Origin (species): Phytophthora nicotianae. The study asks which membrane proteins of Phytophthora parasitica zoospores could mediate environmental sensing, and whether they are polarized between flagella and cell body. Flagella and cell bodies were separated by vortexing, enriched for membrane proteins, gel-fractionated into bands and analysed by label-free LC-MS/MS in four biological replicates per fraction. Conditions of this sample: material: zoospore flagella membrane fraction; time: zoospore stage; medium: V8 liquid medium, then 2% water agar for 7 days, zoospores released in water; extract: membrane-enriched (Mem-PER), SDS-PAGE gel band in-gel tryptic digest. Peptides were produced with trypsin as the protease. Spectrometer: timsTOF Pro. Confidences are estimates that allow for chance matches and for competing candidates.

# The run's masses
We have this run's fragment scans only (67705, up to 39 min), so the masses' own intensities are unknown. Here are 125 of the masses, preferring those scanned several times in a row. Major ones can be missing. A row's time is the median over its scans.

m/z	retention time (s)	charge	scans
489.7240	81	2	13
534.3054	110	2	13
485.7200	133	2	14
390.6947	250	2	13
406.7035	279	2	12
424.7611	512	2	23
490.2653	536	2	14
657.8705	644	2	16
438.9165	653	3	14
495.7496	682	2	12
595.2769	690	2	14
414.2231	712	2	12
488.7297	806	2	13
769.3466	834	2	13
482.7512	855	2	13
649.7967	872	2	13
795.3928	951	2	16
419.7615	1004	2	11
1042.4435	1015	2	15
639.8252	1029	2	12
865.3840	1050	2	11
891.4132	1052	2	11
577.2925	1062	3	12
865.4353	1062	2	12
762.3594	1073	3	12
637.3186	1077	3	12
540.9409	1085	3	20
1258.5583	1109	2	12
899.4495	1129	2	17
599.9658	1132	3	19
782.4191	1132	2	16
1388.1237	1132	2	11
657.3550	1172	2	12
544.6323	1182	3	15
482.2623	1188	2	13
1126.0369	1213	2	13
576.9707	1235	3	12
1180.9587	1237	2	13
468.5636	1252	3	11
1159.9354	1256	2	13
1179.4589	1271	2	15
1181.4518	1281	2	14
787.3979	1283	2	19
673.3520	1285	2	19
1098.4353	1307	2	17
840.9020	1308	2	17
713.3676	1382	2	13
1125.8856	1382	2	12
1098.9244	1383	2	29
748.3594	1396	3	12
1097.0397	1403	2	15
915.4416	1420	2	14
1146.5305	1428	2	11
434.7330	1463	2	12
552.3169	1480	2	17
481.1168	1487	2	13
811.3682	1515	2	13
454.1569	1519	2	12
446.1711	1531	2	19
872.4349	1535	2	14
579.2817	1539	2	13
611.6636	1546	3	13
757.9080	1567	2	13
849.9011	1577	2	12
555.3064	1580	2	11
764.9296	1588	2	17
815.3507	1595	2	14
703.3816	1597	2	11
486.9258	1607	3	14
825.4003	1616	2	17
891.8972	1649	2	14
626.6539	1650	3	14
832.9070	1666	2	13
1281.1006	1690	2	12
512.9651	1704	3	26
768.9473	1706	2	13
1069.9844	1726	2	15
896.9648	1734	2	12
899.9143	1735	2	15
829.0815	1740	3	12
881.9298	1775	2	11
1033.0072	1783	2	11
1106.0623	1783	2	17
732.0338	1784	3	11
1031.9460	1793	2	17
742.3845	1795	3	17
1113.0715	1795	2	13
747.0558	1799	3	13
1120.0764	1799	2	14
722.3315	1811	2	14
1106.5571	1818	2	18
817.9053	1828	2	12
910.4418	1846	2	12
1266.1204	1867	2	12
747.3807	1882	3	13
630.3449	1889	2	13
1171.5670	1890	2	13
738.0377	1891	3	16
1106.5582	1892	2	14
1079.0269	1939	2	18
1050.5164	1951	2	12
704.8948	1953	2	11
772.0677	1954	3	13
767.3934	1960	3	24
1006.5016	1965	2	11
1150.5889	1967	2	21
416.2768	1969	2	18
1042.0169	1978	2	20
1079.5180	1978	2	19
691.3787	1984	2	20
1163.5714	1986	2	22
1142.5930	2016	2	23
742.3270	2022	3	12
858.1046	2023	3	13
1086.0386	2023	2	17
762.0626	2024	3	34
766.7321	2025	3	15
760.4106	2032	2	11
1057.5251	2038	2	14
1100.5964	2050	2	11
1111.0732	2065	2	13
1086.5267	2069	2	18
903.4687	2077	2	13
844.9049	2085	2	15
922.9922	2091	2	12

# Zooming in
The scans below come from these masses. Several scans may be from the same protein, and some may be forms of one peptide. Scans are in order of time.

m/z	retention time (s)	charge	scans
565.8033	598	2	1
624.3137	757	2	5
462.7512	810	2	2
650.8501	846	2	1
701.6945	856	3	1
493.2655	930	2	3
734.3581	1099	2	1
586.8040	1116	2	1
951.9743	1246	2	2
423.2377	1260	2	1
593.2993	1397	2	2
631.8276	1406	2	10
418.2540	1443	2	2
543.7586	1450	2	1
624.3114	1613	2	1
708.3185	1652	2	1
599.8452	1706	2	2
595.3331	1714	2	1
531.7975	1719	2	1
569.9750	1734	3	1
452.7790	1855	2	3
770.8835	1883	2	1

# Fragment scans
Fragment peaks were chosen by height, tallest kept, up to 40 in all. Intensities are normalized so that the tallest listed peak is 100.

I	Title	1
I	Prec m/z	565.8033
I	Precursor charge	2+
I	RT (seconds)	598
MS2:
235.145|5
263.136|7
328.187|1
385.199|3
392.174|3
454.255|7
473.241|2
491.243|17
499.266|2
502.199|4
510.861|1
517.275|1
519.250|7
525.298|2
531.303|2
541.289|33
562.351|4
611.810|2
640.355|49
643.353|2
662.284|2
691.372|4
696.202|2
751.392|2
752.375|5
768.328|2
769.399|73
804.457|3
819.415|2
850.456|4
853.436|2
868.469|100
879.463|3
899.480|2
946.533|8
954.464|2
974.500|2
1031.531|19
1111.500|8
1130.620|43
Peaks accounted for:
* 454.255 = y4+
* 541.289 = y5+ +S
* 640.355 = y6+ +V
* 769.399 = y7+ +E
* 385.199 = y7++
* 868.469 = y8+ +V
* 1031.531 = y9+ +Y
* 263.136 = b2+ +VY
* 491.243 = b4+ +VE
* 819.415 = b8+
* 751.392 = y7-H2O+
* 752.375 = y7-NH3+
* 850.456 = y8-H2O+
* 473.241 = b4-H2O+
* 235.145 = a2+
* 328.187 = internal VEV
Candidate: VYVEVSAAHR, probability 0.99

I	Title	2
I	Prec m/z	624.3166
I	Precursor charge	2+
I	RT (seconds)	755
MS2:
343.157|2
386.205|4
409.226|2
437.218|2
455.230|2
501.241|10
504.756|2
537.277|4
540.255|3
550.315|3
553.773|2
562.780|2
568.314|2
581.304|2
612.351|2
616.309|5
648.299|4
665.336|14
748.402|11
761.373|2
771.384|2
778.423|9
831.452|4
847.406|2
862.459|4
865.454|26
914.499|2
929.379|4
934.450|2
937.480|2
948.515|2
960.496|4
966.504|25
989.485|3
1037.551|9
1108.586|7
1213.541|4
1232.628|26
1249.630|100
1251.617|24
Peaks accounted for: -
Candidate: no peptide assigned

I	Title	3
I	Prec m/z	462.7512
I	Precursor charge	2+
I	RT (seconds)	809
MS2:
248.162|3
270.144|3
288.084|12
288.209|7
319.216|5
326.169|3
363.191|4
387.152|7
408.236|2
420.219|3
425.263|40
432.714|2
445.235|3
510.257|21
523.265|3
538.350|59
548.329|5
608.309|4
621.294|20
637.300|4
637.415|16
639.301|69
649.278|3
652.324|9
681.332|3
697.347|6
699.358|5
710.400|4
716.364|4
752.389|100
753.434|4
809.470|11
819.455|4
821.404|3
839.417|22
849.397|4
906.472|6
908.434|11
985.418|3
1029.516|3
Peaks accounted for:
* 288.209 = y2+ +IR
* 425.263 = y3+ +H
* 538.350 = y4+ +I
* 637.415 = y5+ +V
* 319.216 = y5++
* 809.470 = y7+ +GD
* 288.084 = b3+ +DGD
* 387.152 = b4+ +V
* 637.300 = b6+ +IH
* 408.236 = y3-NH3+
Candidate: DGDVIHIR, probability 0.99

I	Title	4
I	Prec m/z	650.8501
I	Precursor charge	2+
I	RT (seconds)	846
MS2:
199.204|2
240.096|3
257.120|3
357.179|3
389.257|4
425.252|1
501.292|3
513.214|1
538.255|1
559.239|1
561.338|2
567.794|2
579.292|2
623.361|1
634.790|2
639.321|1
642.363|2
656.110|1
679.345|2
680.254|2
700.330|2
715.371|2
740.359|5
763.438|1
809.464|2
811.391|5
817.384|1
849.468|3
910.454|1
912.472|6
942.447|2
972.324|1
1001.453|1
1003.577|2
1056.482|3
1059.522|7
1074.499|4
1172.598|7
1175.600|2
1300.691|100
Peaks accounted for:
* 538.255 = y4+
* 639.321 = y5+ +T
* 740.359 = y6+ +T
* 811.391 = y7+ +A
* 1059.522 = y9+ +FT
* 1172.598 = y10+ +L
* 389.257 = b3+ +KLF
* 561.338 = b5+ +TA
* 763.438 = b7+ +TT
* 1300.691 = p+
Candidate: KLFTATTEYAR, probability 0.99

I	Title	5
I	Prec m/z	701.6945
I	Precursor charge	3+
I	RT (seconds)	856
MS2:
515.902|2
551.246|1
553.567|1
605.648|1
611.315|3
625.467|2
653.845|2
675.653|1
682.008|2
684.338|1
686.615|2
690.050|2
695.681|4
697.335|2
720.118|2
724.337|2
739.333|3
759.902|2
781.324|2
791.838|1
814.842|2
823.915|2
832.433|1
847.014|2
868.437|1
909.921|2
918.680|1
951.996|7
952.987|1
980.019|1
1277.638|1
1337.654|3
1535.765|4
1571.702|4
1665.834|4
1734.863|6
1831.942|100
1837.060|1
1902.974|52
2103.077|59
Peaks accounted for:
* 653.845 = y11++
* 1535.765 = y13+ +TQ
* 832.433 = y14++ +Q
* 1734.863 = y15+ +A
* 1831.942 = y16+ +P
* 611.315 = y16+++
* 1902.974 = y17+ +A
* 951.996 = y17++
* 823.915 = y14-NH3++
* 551.246 = b6-NH3+
* 695.681 = p-H2O+++
Candidate: AEAPAQTQTFNRPTELSNK, probability 0.90

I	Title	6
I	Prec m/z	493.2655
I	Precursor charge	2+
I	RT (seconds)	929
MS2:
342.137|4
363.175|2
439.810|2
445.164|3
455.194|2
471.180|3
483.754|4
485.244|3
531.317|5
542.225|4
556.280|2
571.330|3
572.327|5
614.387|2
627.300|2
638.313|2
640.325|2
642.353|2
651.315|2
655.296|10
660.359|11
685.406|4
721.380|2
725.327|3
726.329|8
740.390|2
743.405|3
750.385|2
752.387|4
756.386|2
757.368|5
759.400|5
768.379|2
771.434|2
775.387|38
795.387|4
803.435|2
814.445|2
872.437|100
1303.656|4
Peaks accounted for:
* 531.317 = y5+
* 660.359 = y6+ +E
* 775.387 = y7+ +D
* 872.437 = y8+ +P
* 655.296 = b6+
* 768.379 = b7+ +L
* 642.353 = y6-H2O+
* 757.368 = y7-H2O+
* 627.300 = a6+
* 740.390 = a7+
Candidate: LPDEEALAK, probability 0.99

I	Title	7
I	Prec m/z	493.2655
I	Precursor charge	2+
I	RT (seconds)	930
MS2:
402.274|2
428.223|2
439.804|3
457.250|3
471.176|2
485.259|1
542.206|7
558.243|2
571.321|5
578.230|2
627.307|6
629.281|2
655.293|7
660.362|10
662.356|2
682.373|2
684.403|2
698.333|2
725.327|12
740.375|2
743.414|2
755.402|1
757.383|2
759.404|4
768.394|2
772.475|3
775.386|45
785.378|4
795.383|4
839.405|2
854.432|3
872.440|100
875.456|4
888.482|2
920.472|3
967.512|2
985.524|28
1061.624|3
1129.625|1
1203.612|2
The same precursor as scan 6 and at about the same time. Recurring here: that scan's b6+, y6+, y7+ and y8+.
Peaks accounted for:
* 402.274 = y4+
* 660.362 = y6+ +EE
* 775.386 = y7+ +D
* 872.440 = y8+ +P
* 655.293 = b6+
* 839.405 = b8+ +LA
* 757.383 = y7-H2O+
* 854.432 = y8-H2O+
* 985.524 = p+
* 471.176 = internal PDEE
Candidate: LPDEEALAK, probability 0.95

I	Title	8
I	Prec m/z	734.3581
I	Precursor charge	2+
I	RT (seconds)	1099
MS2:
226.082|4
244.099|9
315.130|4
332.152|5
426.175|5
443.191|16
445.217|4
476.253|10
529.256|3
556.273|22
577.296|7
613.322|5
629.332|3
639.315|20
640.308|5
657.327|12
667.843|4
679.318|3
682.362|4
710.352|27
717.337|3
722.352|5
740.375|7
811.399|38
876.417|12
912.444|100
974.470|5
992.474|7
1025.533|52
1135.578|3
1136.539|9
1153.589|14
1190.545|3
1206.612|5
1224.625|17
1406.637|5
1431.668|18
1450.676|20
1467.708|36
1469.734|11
Peaks accounted for:
* 476.253 = y4+
* 639.315 = y5+ +Y
* 710.352 = y6+ +A
* 811.399 = y7+ +T
* 912.444 = y8+ +T
* 1025.533 = y9+ +L
* 1153.589 = y10+ +Q
* 577.296 = y10++
* 1224.625 = y11+ +A
* 244.099 = b2+ +DQ
* 315.130 = b3+ +A
* 443.191 = b4+ +Q
* 556.273 = b5+ +L
* 657.327 = b6+ +T
* 992.474 = b9+ +TAY
* 1135.578 = y10-H2O+
* 1206.612 = y11-H2O+
* 667.843 = y12-H2O++
* 226.082 = b2-H2O+
* 640.308 = b6-NH3+
* 740.375 = b7-H2O+
* 974.470 = b9-H2O+
* 629.332 = a6+
* 1467.708 = p+
Candidate: DQAQLTTAYTEAR, probability 0.99

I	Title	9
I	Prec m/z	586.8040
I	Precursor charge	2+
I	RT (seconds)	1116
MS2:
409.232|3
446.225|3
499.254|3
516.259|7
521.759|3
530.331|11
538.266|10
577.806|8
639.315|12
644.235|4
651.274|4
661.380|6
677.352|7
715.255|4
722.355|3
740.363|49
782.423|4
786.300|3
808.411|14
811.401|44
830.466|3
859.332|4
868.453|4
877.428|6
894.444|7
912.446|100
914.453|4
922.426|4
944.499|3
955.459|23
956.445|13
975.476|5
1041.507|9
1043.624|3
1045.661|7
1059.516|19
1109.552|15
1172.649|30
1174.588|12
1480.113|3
Against scan 4, this peptide measures about 128.09 Da lighter. Recurring here: that scan's y4+, y5+, y6+, y7+ and y9+.
Peaks accounted for:
* 538.266 = y4+
* 639.315 = y5+ +T
* 740.363 = y6+ +T
* 811.401 = y7+ +A
* 912.446 = y8+ +T
* 1059.516 = y9+ +F
* 722.355 = y6-H2O+
* 894.444 = y8-H2O+
* 1041.507 = y9-H2O+
* 577.806 = p-H2O++
Candidate: LFTATTEYAR, probability 0.99

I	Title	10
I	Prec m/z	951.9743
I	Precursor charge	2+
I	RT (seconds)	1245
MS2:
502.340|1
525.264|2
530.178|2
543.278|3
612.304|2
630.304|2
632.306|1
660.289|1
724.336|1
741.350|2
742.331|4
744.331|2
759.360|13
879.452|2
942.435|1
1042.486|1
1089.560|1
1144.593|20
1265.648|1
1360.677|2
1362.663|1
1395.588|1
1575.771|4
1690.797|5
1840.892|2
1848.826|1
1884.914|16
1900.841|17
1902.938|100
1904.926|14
Peaks accounted for:
* 1144.593 = y10+
* 1360.677 = y12+ +SE
* 1575.771 = y14+ +NT
* 1690.797 = y15+ +D
* 543.278 = b5+
* 630.304 = b6+ +S
* 759.360 = b7+ +E
* 525.264 = b5-H2O+
* 612.304 = b6-H2O+
* 741.350 = b7-H2O+
* 742.331 = b7-NH3+
* 1902.938 = p+
Candidate: VIDNTSEPSDNTQELIK, probability 0.90

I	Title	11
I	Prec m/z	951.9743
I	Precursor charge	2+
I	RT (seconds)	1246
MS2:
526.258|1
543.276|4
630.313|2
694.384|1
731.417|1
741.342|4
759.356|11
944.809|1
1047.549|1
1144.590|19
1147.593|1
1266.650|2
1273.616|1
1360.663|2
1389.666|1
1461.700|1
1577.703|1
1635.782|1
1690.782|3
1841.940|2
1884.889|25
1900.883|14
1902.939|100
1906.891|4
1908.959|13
Same precursor as scan 10 and at about the same time. Recurring here: that scan's b5+, b6+, b7+, y10+, y12+ and y15+.
Peaks accounted for:
* 731.417 = y6+
* 1047.549 = y9+ +SDN
* 1144.590 = y10+ +P
* 1273.616 = y11+ +E
* 1360.663 = y12+ +S
* 1461.700 = y13+ +T
* 1690.782 = y15+ +DN
* 543.276 = b5+
* 630.313 = b6+ +S
* 759.356 = b7+ +E
* 526.258 = b5-NH3+
* 741.342 = b7-H2O+
* 1902.939 = p+
Candidate: VIDNTSEPSDNTQELIK, probability 0.90

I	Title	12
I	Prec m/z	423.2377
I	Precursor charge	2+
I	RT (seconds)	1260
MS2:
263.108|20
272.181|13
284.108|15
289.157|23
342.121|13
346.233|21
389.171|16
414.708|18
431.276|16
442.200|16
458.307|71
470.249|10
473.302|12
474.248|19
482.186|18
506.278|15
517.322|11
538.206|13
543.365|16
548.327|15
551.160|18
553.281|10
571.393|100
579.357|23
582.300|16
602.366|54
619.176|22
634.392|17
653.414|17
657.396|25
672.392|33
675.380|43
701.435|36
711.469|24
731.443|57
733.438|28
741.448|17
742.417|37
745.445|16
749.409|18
Peaks accounted for:
* 458.307 = y4+
* 571.393 = y5+ +L
Candidate: NC[Carbamidomethyl]LLGLR, probability 0.45; else something else, probability 0.55

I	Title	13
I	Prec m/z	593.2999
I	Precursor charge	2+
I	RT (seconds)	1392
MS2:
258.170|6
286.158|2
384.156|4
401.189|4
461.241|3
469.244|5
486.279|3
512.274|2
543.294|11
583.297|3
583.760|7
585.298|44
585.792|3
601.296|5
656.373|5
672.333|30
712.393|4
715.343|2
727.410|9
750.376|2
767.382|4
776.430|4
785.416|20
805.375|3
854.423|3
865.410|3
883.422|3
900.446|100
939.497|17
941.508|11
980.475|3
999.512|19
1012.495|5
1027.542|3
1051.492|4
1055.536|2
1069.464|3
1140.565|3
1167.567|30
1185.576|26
Peaks accounted for:
* 585.298 = y5+
* 672.333 = y6+ +S
* 785.416 = y7+ +L
* 900.446 = y8+ +D
* 999.512 = y9+ +V
* 286.158 = b2+ +WV
* 401.189 = b3+ +D
* 601.296 = b5+ +LS
* 883.422 = y8-NH3+
* 583.297 = b5-H2O+
* 767.382 = b7-H2O+
Candidate: WVDLSPSEPR, probability 0.99

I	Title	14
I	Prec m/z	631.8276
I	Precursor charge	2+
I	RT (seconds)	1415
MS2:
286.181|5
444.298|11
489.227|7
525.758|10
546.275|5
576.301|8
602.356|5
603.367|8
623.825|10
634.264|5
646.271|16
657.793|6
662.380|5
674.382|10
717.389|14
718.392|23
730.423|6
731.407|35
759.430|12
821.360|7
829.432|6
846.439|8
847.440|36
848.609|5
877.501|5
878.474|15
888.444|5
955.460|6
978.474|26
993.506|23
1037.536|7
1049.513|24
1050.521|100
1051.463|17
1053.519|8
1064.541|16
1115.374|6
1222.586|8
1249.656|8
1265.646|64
Peaks accounted for: -
Candidate: no confident match

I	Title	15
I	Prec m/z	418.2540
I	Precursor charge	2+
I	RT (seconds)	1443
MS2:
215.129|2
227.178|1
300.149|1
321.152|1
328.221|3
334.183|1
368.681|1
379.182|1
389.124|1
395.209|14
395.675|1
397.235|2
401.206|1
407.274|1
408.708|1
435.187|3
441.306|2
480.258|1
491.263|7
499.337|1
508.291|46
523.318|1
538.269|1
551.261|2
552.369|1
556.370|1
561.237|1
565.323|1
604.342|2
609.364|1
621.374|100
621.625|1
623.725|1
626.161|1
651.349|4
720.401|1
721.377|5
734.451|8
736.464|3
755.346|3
Peaks accounted for:
* 395.209 = y3+ +GYR
* 508.291 = y4+ +L
* 621.374 = y5+ +L
* 734.451 = y6+ +L
* 328.221 = b3+ +TLL
* 441.306 = b4+ +L
* 321.152 = y2-NH3+
* 491.263 = y4-NH3+
* 604.342 = y5-NH3+
Candidate: TLLLGYR, probability 0.90

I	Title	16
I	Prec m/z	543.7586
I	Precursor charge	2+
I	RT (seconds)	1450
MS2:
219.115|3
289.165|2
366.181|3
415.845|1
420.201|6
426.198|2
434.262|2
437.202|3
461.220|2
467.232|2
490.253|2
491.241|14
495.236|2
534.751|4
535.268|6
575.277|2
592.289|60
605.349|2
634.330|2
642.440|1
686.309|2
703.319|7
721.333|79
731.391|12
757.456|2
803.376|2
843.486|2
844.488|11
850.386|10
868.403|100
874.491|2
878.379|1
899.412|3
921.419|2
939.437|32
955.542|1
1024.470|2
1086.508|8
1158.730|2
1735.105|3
Peaks accounted for:
* 289.165 = y2+ +NR
* 420.201 = y3+ +M
* 491.241 = y4+ +A
* 592.289 = y5+ +T
* 721.333 = y6+ +E
* 868.403 = y7+ +F
* 939.437 = y8+ +A
* 219.115 = b2+ +FA
* 366.181 = b3+ +F
* 703.319 = y6-H2O+
* 850.386 = y7-H2O+
* 921.419 = y8-H2O+
* 461.220 = y8-H2O++
* 534.751 = p-H2O++
* 1086.508 = p+
Candidate: FAFETAMNR, probability 0.99

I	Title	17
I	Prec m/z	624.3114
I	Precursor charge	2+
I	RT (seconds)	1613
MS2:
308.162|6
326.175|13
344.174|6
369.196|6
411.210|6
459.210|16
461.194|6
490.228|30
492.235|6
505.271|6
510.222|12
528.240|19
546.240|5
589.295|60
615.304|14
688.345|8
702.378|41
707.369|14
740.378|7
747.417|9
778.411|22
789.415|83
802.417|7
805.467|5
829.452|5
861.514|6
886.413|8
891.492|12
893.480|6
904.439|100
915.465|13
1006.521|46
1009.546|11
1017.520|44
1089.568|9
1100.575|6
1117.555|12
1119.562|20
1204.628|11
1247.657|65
Peaks accounted for:
* 490.228 = y4+
* 589.295 = y5+ +V
* 702.378 = y6+ +L
* 789.415 = y7+ +S
* 904.439 = y8+ +D
* 1017.520 = y9+ +I
* 459.210 = b4+
* 546.240 = b5+ +S
* 1100.575 = y10-H2O+
* 326.175 = b3-H2O+
* 528.240 = b5-H2O+
* 740.378 = b7-H2O+
* 615.304 = p-H2O++
Candidate: ETIDSLVEDAR, probability 0.99

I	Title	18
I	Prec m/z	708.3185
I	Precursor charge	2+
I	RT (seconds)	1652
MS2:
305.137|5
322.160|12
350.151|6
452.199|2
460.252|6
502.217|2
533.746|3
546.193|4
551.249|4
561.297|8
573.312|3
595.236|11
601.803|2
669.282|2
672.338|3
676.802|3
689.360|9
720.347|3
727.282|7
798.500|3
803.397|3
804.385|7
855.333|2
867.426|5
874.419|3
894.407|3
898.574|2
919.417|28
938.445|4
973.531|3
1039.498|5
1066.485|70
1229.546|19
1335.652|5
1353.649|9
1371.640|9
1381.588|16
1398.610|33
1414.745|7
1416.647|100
Peaks accounted for:
* 460.252 = y4+
* 561.297 = y5+ +T
* 689.360 = y6+ +Q
* 804.385 = y7+ +D
* 919.417 = y8+ +D
* 1066.485 = y9+ +F
* 533.746 = y9++
* 1229.546 = y10+ +Y
* 350.151 = b2+ +WY
* 727.282 = b5+ +FDD
* 855.333 = b6+ +Q
* 672.338 = y6-NH3+
* 322.160 = a2+
Candidate: WYFDDQTGVER, probability 0.99

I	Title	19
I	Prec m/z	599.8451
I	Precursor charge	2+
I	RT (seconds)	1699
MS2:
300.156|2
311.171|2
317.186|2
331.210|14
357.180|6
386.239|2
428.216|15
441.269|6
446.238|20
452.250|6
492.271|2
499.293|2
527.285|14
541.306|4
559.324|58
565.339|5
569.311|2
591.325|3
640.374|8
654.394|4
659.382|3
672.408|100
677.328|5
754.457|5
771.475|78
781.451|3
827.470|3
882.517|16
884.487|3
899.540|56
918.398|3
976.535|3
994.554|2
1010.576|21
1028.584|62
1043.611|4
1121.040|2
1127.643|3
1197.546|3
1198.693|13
Peaks accounted for:
* 331.210 = y3+ +GVR
* 446.238 = y4+ +D
* 559.324 = y5+ +L
* 672.408 = y6+ +L
* 771.475 = y7+ +V
* 386.239 = y7++
* 899.540 = y8+ +Q
* 1028.584 = y9+ +E
* 1127.643 = y10+ +V
* 300.156 = b3+ +AVE
* 428.216 = b4+ +Q
* 527.285 = b5+ +V
* 640.374 = b6+ +L
* 541.306 = y5-H2O+
* 654.394 = y6-H2O+
* 754.457 = y7-NH3+
* 882.517 = y8-NH3+
* 441.269 = y8-H2O++
* 1010.576 = y9-H2O+
* 499.293 = a5+
* 591.325 = p-NH3++
* 1198.693 = p+
* 357.180 = internal VEQ
Candidate: AVEQVLLDGVR, probability 0.99

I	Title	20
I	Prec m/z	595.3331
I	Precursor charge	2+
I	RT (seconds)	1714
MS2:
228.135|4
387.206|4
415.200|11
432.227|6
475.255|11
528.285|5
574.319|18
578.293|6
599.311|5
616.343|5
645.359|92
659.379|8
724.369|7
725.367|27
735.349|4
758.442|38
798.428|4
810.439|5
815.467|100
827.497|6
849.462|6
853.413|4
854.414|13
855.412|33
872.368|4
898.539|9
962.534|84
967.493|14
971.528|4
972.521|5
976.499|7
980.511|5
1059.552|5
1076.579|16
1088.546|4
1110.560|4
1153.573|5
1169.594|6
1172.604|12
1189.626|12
Peaks accounted for:
* 475.255 = y4+
* 574.319 = y5+ +V
* 645.359 = y6+ +A
* 758.442 = y7+ +L
* 815.467 = y8+ +G
* 962.534 = y9+ +F
* 1076.579 = y10+ +N
* 228.135 = b2+ +LN
* 432.227 = b4+ +FG
* 616.343 = b6+ +LA
* 972.521 = b9+ +VEQ
* 798.428 = y8-NH3+
* 1059.552 = y10-NH3+
* 415.200 = b4-NH3+
* 528.285 = b5-NH3+
Candidate: LNFGLAVEQAK, probability 0.99

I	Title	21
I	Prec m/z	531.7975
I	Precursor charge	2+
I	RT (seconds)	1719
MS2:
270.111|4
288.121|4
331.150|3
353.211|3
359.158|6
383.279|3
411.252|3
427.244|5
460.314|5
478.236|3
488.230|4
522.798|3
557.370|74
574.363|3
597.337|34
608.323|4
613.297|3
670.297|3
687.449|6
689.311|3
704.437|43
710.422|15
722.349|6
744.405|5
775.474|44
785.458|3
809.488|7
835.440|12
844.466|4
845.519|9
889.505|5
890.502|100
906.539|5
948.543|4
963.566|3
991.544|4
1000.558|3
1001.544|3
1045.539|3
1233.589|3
Peaks accounted for:
* 460.314 = y4+
* 557.370 = y5+ +P
* 704.437 = y6+ +F
* 775.474 = y7+ +A
* 890.502 = y8+ +D
* 991.544 = y9+ +T
* 288.121 = b3+ +ATD
* 359.158 = b4+ +A
* 270.111 = b3-H2O+
* 522.798 = p-H2O++
Candidate: ATDAFPSLIK, probability 0.99

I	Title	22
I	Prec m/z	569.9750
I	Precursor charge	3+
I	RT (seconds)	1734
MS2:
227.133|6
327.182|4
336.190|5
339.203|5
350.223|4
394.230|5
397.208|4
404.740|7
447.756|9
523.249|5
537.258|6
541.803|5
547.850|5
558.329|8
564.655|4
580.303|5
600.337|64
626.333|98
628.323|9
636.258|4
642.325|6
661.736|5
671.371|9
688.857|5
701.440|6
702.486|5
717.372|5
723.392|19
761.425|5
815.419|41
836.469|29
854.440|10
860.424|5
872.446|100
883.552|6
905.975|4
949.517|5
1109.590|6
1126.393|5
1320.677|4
Peaks accounted for:
* 600.337 = y6+
* 671.371 = y7+ +A
* 336.190 = y7++
* 815.419 = y9+ +GS
* 872.446 = y10+ +G
* 541.803 = y12++ +PI
* 350.223 = b3+ +VHL
* 626.333 = b5+ +FE
* 723.392 = b6+ +P
* 836.469 = b7+ +I
* 1320.677 = b13+
* 717.372 = b14++ +I
* 327.182 = y7-H2O++
* 854.440 = y10-H2O+
* 397.208 = internal EPIG
Candidate: VHLFEPIGGSAPDIAGK, probability 0.99

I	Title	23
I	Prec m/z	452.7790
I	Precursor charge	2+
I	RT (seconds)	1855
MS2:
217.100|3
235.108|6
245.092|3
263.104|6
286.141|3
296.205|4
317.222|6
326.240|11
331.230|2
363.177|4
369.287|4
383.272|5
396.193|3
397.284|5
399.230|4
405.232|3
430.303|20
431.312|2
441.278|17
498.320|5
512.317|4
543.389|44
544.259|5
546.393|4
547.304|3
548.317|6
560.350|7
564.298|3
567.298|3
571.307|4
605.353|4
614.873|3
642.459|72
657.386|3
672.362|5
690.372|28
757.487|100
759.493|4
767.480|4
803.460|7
Peaks accounted for:
* 317.222 = y3+ +AVK
* 430.303 = y4+ +L
* 543.389 = y5+ +I
* 642.459 = y6+ +V
* 757.487 = y7+ +D
* 263.104 = b2+ +FD
* 245.092 = b2-H2O+
* 235.108 = a2+
* 397.284 = internal VILA
Candidate: FDVILAVK, probability 0.99

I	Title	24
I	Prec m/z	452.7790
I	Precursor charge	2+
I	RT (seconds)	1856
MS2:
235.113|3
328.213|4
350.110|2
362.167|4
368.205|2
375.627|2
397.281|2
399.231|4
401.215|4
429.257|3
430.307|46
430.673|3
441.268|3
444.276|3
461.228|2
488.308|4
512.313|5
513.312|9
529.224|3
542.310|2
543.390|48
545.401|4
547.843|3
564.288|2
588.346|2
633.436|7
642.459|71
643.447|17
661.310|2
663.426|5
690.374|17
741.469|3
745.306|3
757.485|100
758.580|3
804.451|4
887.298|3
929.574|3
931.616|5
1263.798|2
Same precursor as scan 23 and at about the same time. Shared peaks include that scan's y4+, y5+, y6+ and y7+.
Peaks accounted for:
* 430.307 = y4+
* 543.390 = y5+ +I
* 642.459 = y6+ +V
* 757.485 = y7+ +D
* 362.167 = b3+ +FDV
* 588.346 = b5+ +IL
* 235.113 = a2+
* 444.276 = p-NH3++
* 397.281 = internal VILA
Candidate: FDVILAVK, probability 0.99

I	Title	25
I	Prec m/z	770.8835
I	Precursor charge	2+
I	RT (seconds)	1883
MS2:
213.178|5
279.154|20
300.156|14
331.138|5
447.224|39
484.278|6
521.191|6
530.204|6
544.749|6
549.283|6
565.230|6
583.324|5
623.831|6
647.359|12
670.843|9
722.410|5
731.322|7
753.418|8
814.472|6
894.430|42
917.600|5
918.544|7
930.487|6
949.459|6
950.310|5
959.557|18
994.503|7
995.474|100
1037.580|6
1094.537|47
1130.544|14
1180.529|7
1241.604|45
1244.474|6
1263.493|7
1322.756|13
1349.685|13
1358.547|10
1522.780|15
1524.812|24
Peaks accounted for:
* 894.430 = y7+
* 995.474 = y8+ +T
* 1094.537 = y9+ +V
* 1241.604 = y10+ +F
* 670.843 = y11++ +V
* 300.156 = b3+ +AEV
* 447.224 = b4+ +F
Candidate: AEVFVTDEDLQFK, probability 0.90

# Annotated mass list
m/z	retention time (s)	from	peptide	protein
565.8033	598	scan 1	VYVEVSAAHR	Uncharacterized protein (W2IRH4)
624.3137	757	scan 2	unknown	-
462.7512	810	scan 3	DGDVIHIR	Guanylate cyclase domain-containing protein (W2JJX5)
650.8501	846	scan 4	KLFTATTEYAR	ADP-ribosylation factor GTPase-activating protein AGD6 (A0A0W8DTP8)
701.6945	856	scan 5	AEAPAQTQTFNRPTELSNK	Dihydroxyacetone kinase (A0A0W8D4N4)
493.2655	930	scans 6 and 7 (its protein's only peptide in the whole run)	LPDEEALAK	Uncharacterized protein (W2JTE7) (rests on one peptide)
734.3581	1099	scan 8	DQAQLTTAYTEAR	ADP-ribosylation factor GTPase-activating protein AGD6 (A0A0W8DTP8)
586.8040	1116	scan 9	LFTATTEYAR	ADP-ribosylation factor GTPase-activating protein AGD6 (A0A0W8DTP8)
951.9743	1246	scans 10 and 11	VIDNTSEPSDNTQELIK	Guanylate cyclase domain-containing protein (W2JJX5)
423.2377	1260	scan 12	NC[Carbamidomethyl]LLGLR (only a guess)	3-isopropylmalate dehydrogenase (W2HG16), if the peptide is right
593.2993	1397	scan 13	WVDLSPSEPR	Uncharacterized protein (W2IRH4)
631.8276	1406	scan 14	unknown	-
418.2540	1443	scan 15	TLLLGYR	Guanylate cyclase domain-containing protein (W2JJX5)
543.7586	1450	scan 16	FAFETAMNR	3-isopropylmalate dehydrogenase (W2HG16)
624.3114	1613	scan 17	ETIDSLVEDAR	Uncharacterized protein (W2IRH4)
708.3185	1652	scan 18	WYFDDQTGVER	Uncharacterized protein (W2IRH4)
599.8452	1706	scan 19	AVEQVLLDGVR	3-isopropylmalate dehydrogenase (W2HG16)
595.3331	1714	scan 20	LNFGLAVEQAK	Dihydroxyacetone kinase (A0A0W8D4N4)
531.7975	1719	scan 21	ATDAFPSLIK	Guanylate cyclase domain-containing protein (W2JJX5)
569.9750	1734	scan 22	VHLFEPIGGSAPDIAGK	3-isopropylmalate dehydrogenase (W2HG16)
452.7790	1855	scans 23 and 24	FDVILAVK	Uncharacterized protein (W2IRH4)
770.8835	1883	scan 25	AEVFVTDEDLQFK	ADP-ribosylation factor GTPase-activating protein AGD6 (A0A0W8DTP8)

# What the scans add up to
- Scans 1, 13, 17, 18, 23 and 24: 5 peptides of Uncharacterized protein (L916_11888, W2IRH4). These scans cover residues 138-147, 166-175, 220-230, 239-249 and 332-339 of its 467 residues.
- Scans 3, 10, 11, 15 and 21: 4 peptides of Guanylate cyclase domain-containing protein (L916_03424, W2JJX5). These scans cover residues 61-77, 692-701, 731-738 and 845-851 of its 2628 residues.
- Scans 4, 8, 9 and 25: 4 peptides of ADP-ribosylation factor GTPase-activating protein AGD6 (AM587_10011939, A0A0W8DTP8). These scans cover residues 195-207, 243-255 and 525-535 of its 1524 residues.
- Scans 5 and 20: 2 peptides of Dihydroxyacetone kinase (AM587_10011122, A0A0W8D4N4). These scans cover residues 116-126 and 358-376 of its 585 residues.
- Scans 16, 19 and 22: 3 peptides of 3-isopropylmalate dehydrogenase (AM587_10004838, W2HG16). These scans cover residues 175-183, 273-289 and 321-331 of its 361 residues. Scan 12 may belong here too.